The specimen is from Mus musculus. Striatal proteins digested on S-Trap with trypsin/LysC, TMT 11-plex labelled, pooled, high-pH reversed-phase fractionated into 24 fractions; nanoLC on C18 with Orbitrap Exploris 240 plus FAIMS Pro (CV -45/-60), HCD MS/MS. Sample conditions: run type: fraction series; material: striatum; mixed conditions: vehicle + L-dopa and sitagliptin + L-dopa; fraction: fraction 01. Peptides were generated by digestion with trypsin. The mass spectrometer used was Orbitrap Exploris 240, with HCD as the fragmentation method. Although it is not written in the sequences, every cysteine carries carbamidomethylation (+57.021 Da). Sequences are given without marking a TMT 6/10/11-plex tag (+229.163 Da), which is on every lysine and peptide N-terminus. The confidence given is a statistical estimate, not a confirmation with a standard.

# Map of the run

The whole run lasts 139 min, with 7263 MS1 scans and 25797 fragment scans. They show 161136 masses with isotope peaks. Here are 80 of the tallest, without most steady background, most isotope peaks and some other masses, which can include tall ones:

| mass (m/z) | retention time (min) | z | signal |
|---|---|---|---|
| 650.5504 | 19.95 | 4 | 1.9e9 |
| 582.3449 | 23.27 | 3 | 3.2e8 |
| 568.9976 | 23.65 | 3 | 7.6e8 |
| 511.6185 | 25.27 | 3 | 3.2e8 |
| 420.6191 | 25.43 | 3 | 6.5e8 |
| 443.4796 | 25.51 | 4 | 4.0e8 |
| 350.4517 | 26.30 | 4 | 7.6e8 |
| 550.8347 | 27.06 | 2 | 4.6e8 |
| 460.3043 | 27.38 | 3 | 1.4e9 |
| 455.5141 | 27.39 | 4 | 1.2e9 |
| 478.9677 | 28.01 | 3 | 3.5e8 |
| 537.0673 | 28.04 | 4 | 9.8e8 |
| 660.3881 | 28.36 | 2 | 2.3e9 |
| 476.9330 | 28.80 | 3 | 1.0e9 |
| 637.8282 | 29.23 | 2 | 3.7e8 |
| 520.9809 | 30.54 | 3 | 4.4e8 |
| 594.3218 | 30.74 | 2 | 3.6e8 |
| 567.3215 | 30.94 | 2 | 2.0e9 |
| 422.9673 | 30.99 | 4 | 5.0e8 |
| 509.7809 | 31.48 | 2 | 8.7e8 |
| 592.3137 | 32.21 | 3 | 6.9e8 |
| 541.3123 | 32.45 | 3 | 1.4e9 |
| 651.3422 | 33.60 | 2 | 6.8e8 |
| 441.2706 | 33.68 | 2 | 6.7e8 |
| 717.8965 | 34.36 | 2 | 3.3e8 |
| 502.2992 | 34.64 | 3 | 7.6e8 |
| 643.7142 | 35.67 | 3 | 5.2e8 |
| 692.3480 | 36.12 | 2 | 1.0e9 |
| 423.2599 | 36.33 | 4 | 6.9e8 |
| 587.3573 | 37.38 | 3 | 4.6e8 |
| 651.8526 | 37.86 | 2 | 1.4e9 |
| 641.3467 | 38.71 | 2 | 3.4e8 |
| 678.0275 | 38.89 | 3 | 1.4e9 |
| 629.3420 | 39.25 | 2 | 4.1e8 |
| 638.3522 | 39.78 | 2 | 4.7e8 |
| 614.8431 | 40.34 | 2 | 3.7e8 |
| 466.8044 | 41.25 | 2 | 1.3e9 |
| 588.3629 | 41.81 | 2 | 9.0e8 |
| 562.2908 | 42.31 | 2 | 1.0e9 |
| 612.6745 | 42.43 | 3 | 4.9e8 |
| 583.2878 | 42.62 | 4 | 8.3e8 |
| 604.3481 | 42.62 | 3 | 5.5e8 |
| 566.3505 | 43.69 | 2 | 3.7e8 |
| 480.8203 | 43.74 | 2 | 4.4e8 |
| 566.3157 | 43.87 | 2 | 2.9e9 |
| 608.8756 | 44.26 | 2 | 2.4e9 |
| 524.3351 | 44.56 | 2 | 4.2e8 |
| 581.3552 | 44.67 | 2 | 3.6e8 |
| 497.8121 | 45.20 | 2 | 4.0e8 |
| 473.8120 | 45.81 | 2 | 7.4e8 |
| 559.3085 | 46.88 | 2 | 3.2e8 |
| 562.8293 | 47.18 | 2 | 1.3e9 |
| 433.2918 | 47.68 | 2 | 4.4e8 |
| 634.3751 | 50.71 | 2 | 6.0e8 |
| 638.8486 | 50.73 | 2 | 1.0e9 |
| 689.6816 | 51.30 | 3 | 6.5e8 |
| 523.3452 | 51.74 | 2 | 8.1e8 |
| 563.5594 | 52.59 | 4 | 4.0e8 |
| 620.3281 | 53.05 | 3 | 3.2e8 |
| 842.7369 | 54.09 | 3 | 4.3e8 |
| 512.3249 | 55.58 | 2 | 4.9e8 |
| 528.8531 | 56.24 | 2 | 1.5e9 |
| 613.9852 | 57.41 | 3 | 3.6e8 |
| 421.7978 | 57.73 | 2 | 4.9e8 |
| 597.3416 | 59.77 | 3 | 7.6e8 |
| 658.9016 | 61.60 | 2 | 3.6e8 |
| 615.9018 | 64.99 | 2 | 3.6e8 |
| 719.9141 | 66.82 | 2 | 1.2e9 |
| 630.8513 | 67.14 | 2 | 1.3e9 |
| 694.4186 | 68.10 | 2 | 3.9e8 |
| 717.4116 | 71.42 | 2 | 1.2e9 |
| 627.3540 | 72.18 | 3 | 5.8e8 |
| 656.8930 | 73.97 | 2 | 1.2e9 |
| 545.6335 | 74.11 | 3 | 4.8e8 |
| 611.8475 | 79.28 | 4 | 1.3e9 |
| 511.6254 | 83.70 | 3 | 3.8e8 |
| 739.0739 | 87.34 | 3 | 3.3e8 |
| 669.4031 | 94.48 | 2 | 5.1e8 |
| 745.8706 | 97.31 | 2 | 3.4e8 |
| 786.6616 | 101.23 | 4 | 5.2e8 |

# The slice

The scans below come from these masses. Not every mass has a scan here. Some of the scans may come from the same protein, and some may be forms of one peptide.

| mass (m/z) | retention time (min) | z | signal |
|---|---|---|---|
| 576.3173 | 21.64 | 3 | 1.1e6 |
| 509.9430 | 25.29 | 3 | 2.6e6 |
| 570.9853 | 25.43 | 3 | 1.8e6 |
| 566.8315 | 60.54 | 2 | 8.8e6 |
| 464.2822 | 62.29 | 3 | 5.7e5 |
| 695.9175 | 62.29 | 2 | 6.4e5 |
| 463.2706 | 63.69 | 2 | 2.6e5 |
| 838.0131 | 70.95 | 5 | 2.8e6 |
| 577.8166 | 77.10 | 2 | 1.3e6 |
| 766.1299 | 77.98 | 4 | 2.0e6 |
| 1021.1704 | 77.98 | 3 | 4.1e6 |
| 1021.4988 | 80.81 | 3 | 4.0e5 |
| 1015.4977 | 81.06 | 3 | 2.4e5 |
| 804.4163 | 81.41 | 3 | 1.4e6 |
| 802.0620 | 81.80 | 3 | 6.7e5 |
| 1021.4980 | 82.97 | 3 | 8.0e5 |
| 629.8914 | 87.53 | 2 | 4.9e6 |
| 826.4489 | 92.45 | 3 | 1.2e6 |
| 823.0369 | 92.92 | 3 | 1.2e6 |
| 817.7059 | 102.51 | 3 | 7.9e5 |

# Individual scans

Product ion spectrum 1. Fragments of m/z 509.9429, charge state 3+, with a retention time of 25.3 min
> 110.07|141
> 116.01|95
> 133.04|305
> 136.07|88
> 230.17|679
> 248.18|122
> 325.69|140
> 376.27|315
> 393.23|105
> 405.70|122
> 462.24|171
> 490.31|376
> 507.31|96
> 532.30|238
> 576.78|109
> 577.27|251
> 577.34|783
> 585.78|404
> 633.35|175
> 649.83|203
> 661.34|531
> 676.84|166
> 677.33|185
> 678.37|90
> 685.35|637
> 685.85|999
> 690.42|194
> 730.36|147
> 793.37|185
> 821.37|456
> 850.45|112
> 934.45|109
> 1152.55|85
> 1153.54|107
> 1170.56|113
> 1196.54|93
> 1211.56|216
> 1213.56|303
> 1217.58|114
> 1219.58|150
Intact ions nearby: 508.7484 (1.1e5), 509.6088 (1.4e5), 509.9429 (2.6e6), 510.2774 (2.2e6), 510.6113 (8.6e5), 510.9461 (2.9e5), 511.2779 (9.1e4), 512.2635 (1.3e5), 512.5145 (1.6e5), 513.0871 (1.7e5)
Fragment assignments: imm(C(cam)) = 133.04, imm(Y) = 136.07, intact tag = 230.17, y1 = 376.27, b1 = 393.23, y2 = 490.31, b2-NH3 = 532.30, b7^2+ = 576.78, y3 = 577.34, b3-NH3 = 661.34, b3 = 678.37, y4 = 690.42, b4-NH3 = 821.37, y5 = 850.45, b5-NH3 = 934.45, b7 = 1152.55
Assignment: YRECLSNK
Assignment confidence: 0.99
Close rivals: none close

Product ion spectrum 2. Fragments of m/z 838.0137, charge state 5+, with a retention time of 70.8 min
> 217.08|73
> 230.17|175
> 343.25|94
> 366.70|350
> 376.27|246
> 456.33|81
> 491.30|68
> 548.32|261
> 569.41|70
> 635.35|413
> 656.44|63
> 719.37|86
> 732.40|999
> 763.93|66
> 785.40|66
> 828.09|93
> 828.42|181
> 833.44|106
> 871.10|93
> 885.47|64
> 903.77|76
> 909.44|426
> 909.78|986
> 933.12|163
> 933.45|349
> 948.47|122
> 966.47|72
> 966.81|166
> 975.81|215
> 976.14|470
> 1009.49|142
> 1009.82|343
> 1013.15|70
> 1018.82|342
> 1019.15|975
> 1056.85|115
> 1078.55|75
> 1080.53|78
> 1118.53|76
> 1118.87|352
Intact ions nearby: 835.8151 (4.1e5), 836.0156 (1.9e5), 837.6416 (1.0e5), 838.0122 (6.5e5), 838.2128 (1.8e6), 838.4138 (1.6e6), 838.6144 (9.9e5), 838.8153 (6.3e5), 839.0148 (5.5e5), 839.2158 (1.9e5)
Fragment assignments: int(DT) = 217.08, intact tag = 230.17, b1 = 343.25, y5^2+ = 366.70, y1 = 376.27, b2 = 456.33, y2 = 491.30, y3 = 548.32, b3 = 569.41, y4 = 635.35, b4 = 656.44, y5 = 732.40, b12^2+ = 763.93, b20^3+ = 785.40, b21^3+ = 828.09, b21^3+ iso1 = 828.42, y6 = 833.44, b22^3+ = 871.10, b15^2+ = 885.47, b23^3+ = 909.44, b23^3+ iso1 = 909.78, b24^3+ = 933.12, b24^3+ iso1 = 933.45, y7 = 948.47, b25^3+ = 975.81, b25^3+ iso1 = 976.14, b26^3+ = 1018.82, b26^3+ iso1 = 1019.15, b29^3+ = 1118.53
Assignment: ILISLATGNREEGGENRDQAQEDAQEIADTPSGDK
Assignment confidence: 0.99
Close rivals: none close

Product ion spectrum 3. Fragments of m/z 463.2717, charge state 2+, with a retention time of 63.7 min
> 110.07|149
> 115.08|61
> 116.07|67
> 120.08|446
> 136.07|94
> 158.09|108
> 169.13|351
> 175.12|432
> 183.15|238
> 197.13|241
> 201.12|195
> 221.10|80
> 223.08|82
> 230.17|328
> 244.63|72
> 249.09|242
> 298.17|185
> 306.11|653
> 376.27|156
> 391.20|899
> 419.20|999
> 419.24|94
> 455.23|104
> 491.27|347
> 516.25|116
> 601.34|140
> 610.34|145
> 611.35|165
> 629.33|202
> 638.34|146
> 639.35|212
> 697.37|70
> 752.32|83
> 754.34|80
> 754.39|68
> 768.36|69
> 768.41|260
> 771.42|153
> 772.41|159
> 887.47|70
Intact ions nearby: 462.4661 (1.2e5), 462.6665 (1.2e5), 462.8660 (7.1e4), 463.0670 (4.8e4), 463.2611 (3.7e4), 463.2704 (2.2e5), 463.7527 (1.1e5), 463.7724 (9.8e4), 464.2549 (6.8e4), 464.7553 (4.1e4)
Fragment assignments: none
Assignment: unassigned

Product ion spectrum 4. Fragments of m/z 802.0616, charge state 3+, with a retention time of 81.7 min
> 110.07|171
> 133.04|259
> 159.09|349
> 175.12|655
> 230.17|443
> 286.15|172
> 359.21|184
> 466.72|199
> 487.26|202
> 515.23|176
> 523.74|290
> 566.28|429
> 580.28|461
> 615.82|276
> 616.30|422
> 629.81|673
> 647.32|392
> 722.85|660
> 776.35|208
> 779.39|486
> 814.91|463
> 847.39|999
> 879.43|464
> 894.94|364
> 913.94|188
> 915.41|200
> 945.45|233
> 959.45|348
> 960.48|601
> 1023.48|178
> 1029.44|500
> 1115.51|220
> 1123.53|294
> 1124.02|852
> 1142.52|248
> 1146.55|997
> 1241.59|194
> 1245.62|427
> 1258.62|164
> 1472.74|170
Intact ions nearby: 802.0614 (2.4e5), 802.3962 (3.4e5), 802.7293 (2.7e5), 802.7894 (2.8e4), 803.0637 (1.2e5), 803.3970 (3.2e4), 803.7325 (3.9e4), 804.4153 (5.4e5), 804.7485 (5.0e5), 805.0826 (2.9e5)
Fragment assignments: imm(C(cam)) = 133.04, imm(W) = 159.09, y1 = 175.12, intact tag = 230.17, y2-NH3 = 286.15, b1 = 359.21, b5^2+ = 466.72, b2 = 487.26, b6-NH3^2+ = 515.23, b6^2+ = 523.74, b7^2+ = 580.28, b3 = 616.30, b8^2+ = 629.81, y5 = 647.32, b9^2+ = 722.85, y6 = 776.35, b10^2+ = 779.39, b11^2+ = 814.91, y7 = 847.39, b12^2+ = 879.43, y14^2+ = 894.94, b5-NH3 = 915.41, b13^2+ = 959.45, y8 = 960.48, y16^2+ = 1023.48, b6-NH3 = 1029.44, b7-NH3 = 1142.52, y9 = 1146.55, b8-NH3 = 1241.59, y10 = 1245.62, b8 = 1258.62, y12 = 1472.74
Assignment: EQECRNIVWIAECIAQR
Assignment confidence: 0.99
Close rivals: none close

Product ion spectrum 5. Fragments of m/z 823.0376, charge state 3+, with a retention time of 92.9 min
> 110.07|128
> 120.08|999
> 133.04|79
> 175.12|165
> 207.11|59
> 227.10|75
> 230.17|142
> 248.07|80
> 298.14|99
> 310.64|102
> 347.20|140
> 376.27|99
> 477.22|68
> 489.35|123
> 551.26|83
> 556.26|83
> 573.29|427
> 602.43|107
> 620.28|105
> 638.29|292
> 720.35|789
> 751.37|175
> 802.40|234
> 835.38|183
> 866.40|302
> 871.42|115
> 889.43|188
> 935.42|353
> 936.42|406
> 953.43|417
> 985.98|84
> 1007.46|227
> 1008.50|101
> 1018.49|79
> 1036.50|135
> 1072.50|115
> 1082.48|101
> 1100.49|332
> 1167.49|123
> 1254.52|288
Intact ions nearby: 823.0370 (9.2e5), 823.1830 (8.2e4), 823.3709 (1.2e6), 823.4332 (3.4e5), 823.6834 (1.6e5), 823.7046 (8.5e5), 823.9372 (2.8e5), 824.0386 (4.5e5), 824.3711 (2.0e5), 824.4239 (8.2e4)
Fragment assignments: imm(F) = 120.08, imm(C(cam)) = 133.04, y1 = 175.12, int(PE) = 227.10, intact tag = 230.17, int(SC) = 248.07, int(PEA) = 298.14, y3 = 347.20, b3 = 551.26, y5-NH3 = 556.26, y5 = 573.29, b4-H2O = 620.28, b4 = 638.29, y6 = 720.35, b5 = 751.37, b6-CH4SO = 802.40, y7 = 835.38, b6 = 866.40, b7-CH4SO = 889.43, b7-H2O = 935.42, y8 = 936.42, b7 = 953.43, y9 = 1007.46, b8-CH4SO = 1036.50, a8 = 1072.50, b8-H2O = 1082.48, b8 = 1100.49, y10 = 1167.49, y11 = 1254.52
Assignment: SM(ox)SSIDSFISCATDFPEATR
Assignment confidence: 0.99
Close rivals: none close

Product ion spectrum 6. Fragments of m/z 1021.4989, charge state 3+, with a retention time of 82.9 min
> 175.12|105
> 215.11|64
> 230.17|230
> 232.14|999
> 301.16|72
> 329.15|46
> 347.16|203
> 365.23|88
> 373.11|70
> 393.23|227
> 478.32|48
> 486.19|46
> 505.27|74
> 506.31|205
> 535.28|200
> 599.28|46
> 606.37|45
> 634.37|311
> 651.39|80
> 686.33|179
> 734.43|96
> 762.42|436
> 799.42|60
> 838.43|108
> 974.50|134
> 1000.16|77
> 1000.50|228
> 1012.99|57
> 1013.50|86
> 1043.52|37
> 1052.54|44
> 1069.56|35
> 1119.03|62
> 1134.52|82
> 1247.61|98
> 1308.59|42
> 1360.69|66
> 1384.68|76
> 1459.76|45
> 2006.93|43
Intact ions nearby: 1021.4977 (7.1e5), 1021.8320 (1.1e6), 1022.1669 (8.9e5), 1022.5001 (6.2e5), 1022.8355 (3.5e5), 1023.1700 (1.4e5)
Fragment assignments: y1 = 175.12, y2-NH3 = 215.11, intact tag = 230.17, y2 = 232.14, y3-H2O = 329.15, y3 = 347.16, a1 = 365.23, int(PDC) = 373.11, b1 = 393.23, a2 = 478.32, int(PDCL) = 486.19, b2 = 506.31, y9^2+ = 535.28, int(PDCLL) = 599.28, a3 = 606.37, b3 = 634.37, y6 = 686.33, a4 = 734.43, b4 = 762.42, y7 = 799.42, b6 = 974.50, precursor-CH4SO^3+ = 1000.16, precursor-CH4SO^3+ iso1 = 1000.50, y9-NH3 = 1052.54, y9 = 1069.56, b7 = 1134.52, b8 = 1247.61, b9 = 1360.69, b10 = 1459.76
Assignment: YLQQPDCLLVGTNM(ox)DNRLPLEN(deam)GR
Assignment confidence: 0.99
Close rivals: none close

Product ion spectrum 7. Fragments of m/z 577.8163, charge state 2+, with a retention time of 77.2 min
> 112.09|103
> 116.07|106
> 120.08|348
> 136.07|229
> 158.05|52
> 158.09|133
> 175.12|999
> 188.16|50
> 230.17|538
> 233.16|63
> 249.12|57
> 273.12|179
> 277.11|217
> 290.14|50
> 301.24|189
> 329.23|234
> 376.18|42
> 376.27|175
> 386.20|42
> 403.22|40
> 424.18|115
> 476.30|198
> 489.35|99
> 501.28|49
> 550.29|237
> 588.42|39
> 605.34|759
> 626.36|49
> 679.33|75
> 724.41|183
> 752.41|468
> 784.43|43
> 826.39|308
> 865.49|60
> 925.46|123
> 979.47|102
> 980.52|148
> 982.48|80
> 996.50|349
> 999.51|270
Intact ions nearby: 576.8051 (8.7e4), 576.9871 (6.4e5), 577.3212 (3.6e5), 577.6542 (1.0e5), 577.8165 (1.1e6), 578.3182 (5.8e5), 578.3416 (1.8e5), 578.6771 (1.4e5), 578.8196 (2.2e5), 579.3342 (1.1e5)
Fragment assignments: imm(R-NH3) = 112.09, imm(F) = 120.08, y1-NH3 = 158.09, y1 = 175.12, intact tag = 230.17, int(FE-CO) = 249.12, y2-NH3 = 273.12, int(FE) = 277.11, y2 = 290.14, a1 = 301.24, b1 = 329.23, int(FID) = 376.18, y3-NH3 = 386.20, y3 = 403.22, int(FEF) = 424.18, b2 = 476.30, y4 = 550.29, b3 = 605.34, y5 = 679.33, a4 = 724.41, b4 = 752.41, y6 = 826.39, b5 = 865.49, b6 = 980.52
Assignment: VFEFIDR
Assignment confidence: 0.99
Close rivals: none close

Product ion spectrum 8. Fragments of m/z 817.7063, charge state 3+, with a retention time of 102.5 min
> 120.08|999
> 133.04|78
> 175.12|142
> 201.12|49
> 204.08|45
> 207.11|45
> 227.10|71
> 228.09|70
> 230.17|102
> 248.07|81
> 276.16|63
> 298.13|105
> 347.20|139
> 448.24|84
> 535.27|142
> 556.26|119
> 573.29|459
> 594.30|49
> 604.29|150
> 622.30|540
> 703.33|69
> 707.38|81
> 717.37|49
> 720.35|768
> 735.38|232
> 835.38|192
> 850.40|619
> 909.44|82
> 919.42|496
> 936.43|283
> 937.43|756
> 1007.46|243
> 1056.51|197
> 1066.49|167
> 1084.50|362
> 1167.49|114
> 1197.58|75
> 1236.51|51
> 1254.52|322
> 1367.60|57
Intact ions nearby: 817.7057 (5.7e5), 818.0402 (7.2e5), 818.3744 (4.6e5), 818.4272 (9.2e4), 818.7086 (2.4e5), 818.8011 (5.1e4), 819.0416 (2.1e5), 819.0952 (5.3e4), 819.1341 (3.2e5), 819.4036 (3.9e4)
Relative to scan 5, this peptide measures about 15.99 Da lighter. Shared peaks include scan 5's y3, y5, y6, y7, y8, y9, y10 and y11. Shifted by that mass: that scan's b3 to 535.27, b4 to 622.30, b5 to 735.38, b6 to 850.40, b7 to 937.43.
Fragment assignments: imm(F) = 120.08, imm(C(cam)) = 133.04, y1 = 175.12, int(SI) = 201.12, int(PE) = 227.10, intact tag = 230.17, int(SC) = 248.07, y2 = 276.16, int(PEA) = 298.13, y3 = 347.20, b2 = 448.24, b3 = 535.27, y5-NH3 = 556.26, y5 = 573.29, a4 = 594.30, b4-H2O = 604.29, b4 = 622.30, y6-NH3 = 703.33, a5 = 707.38, b5-H2O = 717.37, y6 = 720.35, b5 = 735.38, y7 = 835.38, b6 = 850.40, a7 = 909.44, b7-H2O = 919.42, y8 = 936.43, b7 = 937.43, y9 = 1007.46, a8 = 1056.51, b8-H2O = 1066.49, b8 = 1084.50, y10 = 1167.49, b9 = 1197.58, y11-H2O = 1236.51, y11 = 1254.52, y12 = 1367.60
Assignment: SMSSIDSFISCATDFPEATR
Assignment confidence: 0.99
Close rivals: none close

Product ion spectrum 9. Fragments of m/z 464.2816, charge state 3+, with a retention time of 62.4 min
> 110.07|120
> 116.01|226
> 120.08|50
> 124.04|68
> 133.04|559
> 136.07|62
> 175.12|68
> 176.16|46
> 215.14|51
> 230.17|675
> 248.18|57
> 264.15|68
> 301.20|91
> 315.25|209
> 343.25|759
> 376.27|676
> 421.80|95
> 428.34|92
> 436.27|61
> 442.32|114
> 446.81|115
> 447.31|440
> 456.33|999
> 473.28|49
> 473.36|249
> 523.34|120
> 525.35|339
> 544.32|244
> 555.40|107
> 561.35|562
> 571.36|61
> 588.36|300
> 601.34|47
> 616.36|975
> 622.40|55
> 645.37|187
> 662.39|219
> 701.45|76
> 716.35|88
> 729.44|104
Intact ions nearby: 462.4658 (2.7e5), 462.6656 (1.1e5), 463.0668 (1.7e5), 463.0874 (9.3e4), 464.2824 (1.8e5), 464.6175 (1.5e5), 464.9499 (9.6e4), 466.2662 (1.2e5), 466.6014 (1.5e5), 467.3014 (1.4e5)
Fragment assignments: imm(C(cam)) = 133.04, int(IT) = 215.14, intact tag = 230.17, a1 = 315.25, b1 = 343.25, y1 = 376.27, a2 = 428.34, y2 = 447.31, b2 = 456.33, y3-NH3 = 544.32, y3 = 561.35, a3 = 588.36, b3 = 616.36, y4-NH3 = 645.37, y4 = 662.39, a4 = 701.45, b4 = 729.44
Assignment: IICITNAK
Assignment confidence: 0.99
Close rivals: none close

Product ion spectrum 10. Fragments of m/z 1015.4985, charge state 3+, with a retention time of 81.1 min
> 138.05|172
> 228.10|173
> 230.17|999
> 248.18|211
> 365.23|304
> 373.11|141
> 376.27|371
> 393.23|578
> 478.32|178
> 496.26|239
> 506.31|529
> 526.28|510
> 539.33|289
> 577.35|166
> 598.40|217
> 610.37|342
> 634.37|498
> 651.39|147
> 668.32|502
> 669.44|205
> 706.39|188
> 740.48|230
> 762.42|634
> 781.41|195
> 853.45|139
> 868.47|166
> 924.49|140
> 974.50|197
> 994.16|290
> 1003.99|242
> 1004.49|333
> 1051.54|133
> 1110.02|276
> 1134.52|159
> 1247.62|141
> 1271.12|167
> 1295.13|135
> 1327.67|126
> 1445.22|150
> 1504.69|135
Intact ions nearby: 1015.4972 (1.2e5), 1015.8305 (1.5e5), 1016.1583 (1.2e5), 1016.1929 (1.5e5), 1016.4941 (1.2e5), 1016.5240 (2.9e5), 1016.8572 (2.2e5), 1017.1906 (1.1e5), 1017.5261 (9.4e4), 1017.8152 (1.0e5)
Fragment assignments: intact tag = 230.17, a1 = 365.23, int(PDC) = 373.11, b1 = 393.23, a2 = 478.32, b2 = 506.31, y9^2+ = 526.28, b3 = 634.37, y6 = 668.32, b4 = 762.42, y7 = 781.41, b6 = 974.50, precursor-CH4SO^3+ = 994.16, y9 = 1051.54, b7 = 1134.52, b8 = 1247.62
Assignment: YLQQPDCLLVGTNM(ox)DNRLPLEN(-nh3)GR
Assignment confidence: 0.35
Close rivals: something unlisted (0.65)

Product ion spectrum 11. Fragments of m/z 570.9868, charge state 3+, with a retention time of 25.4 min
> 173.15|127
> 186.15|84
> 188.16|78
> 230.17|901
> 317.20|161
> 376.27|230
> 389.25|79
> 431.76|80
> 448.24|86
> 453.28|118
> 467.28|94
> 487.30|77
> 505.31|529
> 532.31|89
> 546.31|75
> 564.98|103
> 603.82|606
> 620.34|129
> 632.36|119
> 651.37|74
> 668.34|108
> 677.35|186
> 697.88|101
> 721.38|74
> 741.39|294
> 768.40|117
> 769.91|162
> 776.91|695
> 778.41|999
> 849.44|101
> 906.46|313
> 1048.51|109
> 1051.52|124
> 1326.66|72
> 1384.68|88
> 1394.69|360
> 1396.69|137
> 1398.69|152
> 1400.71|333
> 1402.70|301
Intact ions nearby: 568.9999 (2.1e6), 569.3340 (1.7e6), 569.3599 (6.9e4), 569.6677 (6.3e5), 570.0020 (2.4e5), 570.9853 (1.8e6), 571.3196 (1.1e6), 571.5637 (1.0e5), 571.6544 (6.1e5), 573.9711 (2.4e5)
Fragment assignments: intact tag = 230.17, b1 = 317.20, y1 = 376.27, b4^2+ = 431.76, b2 = 448.24, b5^2+ = 467.28, y2-H2O = 487.30, y2 = 505.31, b7^2+ = 546.31, precursor-H2O^3+ = 564.98, b8^2+ = 603.82, y3 = 620.34, y8^2+ = 632.36, b9^2+ = 668.34, y9^2+ = 697.88, y4 = 721.38, y6 = 849.44, y7 = 906.46
Assignment: SMKGAGTDEK
Assignment confidence: 0.99
Close rivals: none close

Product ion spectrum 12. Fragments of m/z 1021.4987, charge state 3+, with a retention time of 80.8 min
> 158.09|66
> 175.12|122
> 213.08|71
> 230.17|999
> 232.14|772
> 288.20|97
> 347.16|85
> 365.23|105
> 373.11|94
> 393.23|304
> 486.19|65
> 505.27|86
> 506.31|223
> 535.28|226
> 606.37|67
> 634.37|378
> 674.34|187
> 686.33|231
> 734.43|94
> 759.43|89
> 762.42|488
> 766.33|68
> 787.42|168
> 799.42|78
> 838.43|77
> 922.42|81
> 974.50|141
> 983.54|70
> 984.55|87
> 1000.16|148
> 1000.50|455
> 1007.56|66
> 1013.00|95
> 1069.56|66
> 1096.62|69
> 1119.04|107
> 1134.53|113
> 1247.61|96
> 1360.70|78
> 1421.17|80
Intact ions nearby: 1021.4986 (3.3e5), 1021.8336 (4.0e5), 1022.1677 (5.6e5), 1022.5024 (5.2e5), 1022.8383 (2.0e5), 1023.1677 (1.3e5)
Same precursor as scan 6, but 2 min earlier. Recurring here: that scan's b9, y1, y2, y3, y6, y7, y9 and y9^2+.
Fragment assignments: y1-NH3 = 158.09, y1 = 175.12, int(PD) = 213.08, intact tag = 230.17, y2 = 232.14, y3 = 347.16, a1 = 365.23, int(PDC) = 373.11, b1 = 393.23, int(PDCL) = 486.19, b2 = 506.31, y9^2+ = 535.28, a3 = 606.37, b3 = 634.37, y6 = 686.33, a4 = 734.43, b4 = 762.42, y7 = 799.42, b6 = 974.50, precursor-CH4SO^3+ = 1000.16, precursor-CH4SO^3+ iso1 = 1000.50, y9 = 1069.56, b7 = 1134.53, b8 = 1247.61, b9 = 1360.70
Assignment: YLQQPDCLLVGTNM(ox)DNRLPLEN(deam)GR
Assignment confidence: 0.99
Close rivals: none close

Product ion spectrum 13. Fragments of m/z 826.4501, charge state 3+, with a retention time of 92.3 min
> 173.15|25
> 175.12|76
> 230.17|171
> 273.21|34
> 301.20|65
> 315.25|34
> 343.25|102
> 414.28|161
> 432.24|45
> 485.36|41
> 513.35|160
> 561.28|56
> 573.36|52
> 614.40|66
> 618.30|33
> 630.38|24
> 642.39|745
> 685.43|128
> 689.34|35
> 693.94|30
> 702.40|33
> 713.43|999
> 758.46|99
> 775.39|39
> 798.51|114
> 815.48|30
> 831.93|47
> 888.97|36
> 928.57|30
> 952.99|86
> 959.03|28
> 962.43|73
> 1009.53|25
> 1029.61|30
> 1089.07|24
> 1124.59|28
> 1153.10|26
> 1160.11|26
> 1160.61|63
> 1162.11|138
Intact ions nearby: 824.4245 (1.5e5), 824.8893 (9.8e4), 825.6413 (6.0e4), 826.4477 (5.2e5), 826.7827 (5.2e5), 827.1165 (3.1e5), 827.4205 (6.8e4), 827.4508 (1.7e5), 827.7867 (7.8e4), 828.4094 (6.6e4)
Fragment assignments: y1 = 175.12, intact tag = 230.17, a1 = 273.21, b1 = 301.20, b2 = 432.24, b3 = 561.28, y5 = 573.36, b4 = 618.30, b5 = 689.34, y10^2+ = 693.94, y6 = 702.40, y11^2+ = 758.46, b11^2+ = 775.39, y7 = 815.48, b12^2+ = 831.93, y8 = 928.57, b14^2+ = 952.99, y16^2+ = 959.03, b8 = 962.43, b15^2+ = 1009.53, y9 = 1029.61, y18^2+ = 1089.07
Assignment: AMEGAGTDEKTLIEILATR
Assignment confidence: 0.99
Close rivals: none close

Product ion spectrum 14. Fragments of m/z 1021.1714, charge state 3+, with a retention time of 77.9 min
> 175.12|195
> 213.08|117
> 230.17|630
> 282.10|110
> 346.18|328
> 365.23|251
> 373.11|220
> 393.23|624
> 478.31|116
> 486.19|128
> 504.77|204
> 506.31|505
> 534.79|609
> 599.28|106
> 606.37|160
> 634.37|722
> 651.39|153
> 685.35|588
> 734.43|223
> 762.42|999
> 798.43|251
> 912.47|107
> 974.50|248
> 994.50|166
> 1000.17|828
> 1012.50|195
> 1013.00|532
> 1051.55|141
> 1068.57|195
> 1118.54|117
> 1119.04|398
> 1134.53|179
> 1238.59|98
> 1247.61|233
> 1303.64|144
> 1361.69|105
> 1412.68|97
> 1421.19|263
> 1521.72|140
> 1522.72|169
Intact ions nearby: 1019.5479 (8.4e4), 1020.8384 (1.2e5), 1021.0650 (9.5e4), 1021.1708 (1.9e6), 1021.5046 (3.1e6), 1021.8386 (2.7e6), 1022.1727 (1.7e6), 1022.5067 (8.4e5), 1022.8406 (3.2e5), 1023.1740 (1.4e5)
Relative to scan 12, this peptide measures about 0.98 Da lighter. The peaks in common include scan 12's b1, b2, b3, b4, b6, b7, b8 and y1. Shifted by that mass, divided by the ion's charge: that scan's y3 to 346.18, y6 to 685.35, y7 to 798.43, y9 to 1068.57, y9^2+ to 534.79.
Fragment assignments: y1 = 175.12, int(PD) = 213.08, intact tag = 230.17, y3 = 346.18, a1 = 365.23, int(PDC) = 373.11, b1 = 393.23, a2 = 478.31, int(PDCL) = 486.19, b2 = 506.31, y9^2+ = 534.79, int(PDCLL) = 599.28, a3 = 606.37, b3 = 634.37, y6 = 685.35, a4 = 734.43, b4 = 762.42, y7 = 798.43, b6 = 974.50, y9-NH3 = 1051.55, y9 = 1068.57, b7 = 1134.53, b8 = 1247.61
Assignment: YLQQPDCLLVGTNM(ox)DNRLPLENGR
Assignment confidence: 0.99
Close rivals: none close

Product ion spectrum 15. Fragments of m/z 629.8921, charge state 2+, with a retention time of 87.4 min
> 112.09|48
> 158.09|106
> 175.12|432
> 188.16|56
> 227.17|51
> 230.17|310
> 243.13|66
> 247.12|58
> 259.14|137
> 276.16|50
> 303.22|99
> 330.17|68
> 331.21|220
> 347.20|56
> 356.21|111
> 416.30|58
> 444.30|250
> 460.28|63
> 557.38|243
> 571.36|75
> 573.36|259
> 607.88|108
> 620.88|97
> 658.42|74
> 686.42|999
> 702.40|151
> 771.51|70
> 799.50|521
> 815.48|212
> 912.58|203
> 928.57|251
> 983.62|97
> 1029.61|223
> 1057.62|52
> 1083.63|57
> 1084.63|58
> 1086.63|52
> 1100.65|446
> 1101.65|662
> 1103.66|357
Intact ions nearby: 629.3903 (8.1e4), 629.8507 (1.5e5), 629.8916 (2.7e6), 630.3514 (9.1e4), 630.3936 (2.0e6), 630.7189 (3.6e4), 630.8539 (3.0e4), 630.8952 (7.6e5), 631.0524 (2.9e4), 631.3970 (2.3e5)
Against scan 13, this peptide measures about 1218.56 Da lighter. The peaks in common include scan 13's y1, y5, y6, y7 and y8.
Fragment assignments: imm(R-NH3) = 112.09, y1-NH3 = 158.09, y1 = 175.12, int(LI) = 227.17, intact tag = 230.17, int(IE) = 243.13, y2-NH3 = 259.14, y2 = 276.16, a1 = 303.22, y3-NH3 = 330.17, b1 = 331.21, y3 = 347.20, int(LIE) = 356.21, a2 = 416.30, b2 = 444.30, y4 = 460.28, b3 = 557.38, y5 = 573.36, precursor-H2O^2+ = 620.88, a4 = 658.42, b4 = 686.42, y6 = 702.40, a5 = 771.51, b5 = 799.50, y7 = 815.48, b6 = 912.58, y8 = 928.57, b7 = 983.62
Assignment: TLIEILATR
Assignment confidence: 0.99
Close rivals: none close

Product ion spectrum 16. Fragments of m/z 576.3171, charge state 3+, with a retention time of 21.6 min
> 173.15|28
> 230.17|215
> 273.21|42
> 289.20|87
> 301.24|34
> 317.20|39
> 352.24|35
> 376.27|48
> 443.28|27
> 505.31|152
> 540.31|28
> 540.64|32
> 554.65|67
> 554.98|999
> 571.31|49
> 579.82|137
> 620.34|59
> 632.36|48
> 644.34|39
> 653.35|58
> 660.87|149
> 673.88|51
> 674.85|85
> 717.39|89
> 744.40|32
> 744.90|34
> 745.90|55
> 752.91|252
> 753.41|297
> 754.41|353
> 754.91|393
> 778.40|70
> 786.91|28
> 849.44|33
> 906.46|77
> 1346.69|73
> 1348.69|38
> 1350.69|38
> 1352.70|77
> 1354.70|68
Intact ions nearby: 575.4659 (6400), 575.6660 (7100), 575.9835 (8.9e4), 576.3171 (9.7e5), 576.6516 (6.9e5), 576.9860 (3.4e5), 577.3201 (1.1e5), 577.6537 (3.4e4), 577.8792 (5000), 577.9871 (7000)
Relative to scan 11, the neutral mass is about 15.99 Da heavier. The peaks in common include scan 11's b1, y1, y2, y3, y6, y7 and y8^2+.
Fragment assignments: intact tag = 230.17, a1 = 289.20, b1 = 317.20, y1 = 376.27, y2 = 505.31, precursor-CH4SO^3+ = 554.98, y3 = 620.34, y8^2+ = 632.36, y5 = 778.40, y6 = 849.44, y7 = 906.46
Assignment: SM(ox)KGAGTDEK
Assignment confidence: 0.90
Close rivals: none close

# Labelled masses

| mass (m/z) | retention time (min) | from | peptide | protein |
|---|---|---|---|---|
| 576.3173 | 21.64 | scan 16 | SM(ox)KGAGTDEK | Anxa6 |
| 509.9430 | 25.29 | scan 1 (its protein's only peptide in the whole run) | YRECLSNK | Thoc5 (rests on one peptide) |
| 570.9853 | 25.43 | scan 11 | SMKGAGTDEK | Anxa6 |
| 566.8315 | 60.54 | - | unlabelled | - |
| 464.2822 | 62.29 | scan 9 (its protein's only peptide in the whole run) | IICITNAK | IntS13 (rests on one peptide) |
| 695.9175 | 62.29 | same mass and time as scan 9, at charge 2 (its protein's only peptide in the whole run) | IICITNAK | IntS13 (rests on one peptide) |
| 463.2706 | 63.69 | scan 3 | unlabelled | - |
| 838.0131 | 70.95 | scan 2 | ILISLATGNREEGGENRDQAQEDAQEIADTPSGDK | a variant or close relative of Anxa6 |
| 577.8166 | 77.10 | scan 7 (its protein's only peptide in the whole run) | VFEFIDR | Abcb9 (rests on one peptide) |
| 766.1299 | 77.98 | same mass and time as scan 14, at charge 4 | YLQQPDCLLVGTNM(ox)DNRLPLENGR | Pgp |
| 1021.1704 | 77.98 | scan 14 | YLQQPDCLLVGTNM(ox)DNRLPLENGR | Pgp |
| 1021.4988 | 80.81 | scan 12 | YLQQPDCLLVGTNM(ox)DNRLPLEN(deam)GR | Pgp |
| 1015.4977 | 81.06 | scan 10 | YLQQPDCLLVGTNM(ox)DNRLPLEN(-nh3)GR (only a guess) | Pgp, if the peptide is right |
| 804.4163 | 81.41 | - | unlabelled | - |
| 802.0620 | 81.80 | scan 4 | EQECRNIVWIAECIAQR | Atp6v0d1 |
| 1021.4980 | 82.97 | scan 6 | YLQQPDCLLVGTNM(ox)DNRLPLEN(deam)GR | Pgp |
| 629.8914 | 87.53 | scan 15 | TLIEILATR | Anxa6 |
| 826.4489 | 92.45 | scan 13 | AMEGAGTDEKTLIEILATR | Anxa6 |
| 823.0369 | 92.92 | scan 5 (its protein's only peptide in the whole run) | SM(ox)SSIDSFISCATDFPEATR | Kcnb1 (rests on one peptide) |
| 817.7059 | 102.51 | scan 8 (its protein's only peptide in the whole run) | SMSSIDSFISCATDFPEATR | Kcnb1 (rests on one peptide) |

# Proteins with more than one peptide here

- Scans 2, 11, 13, 15 and 16: 4 peptides of Annexin A6 (Anxa6, P14824) or of its close relatives.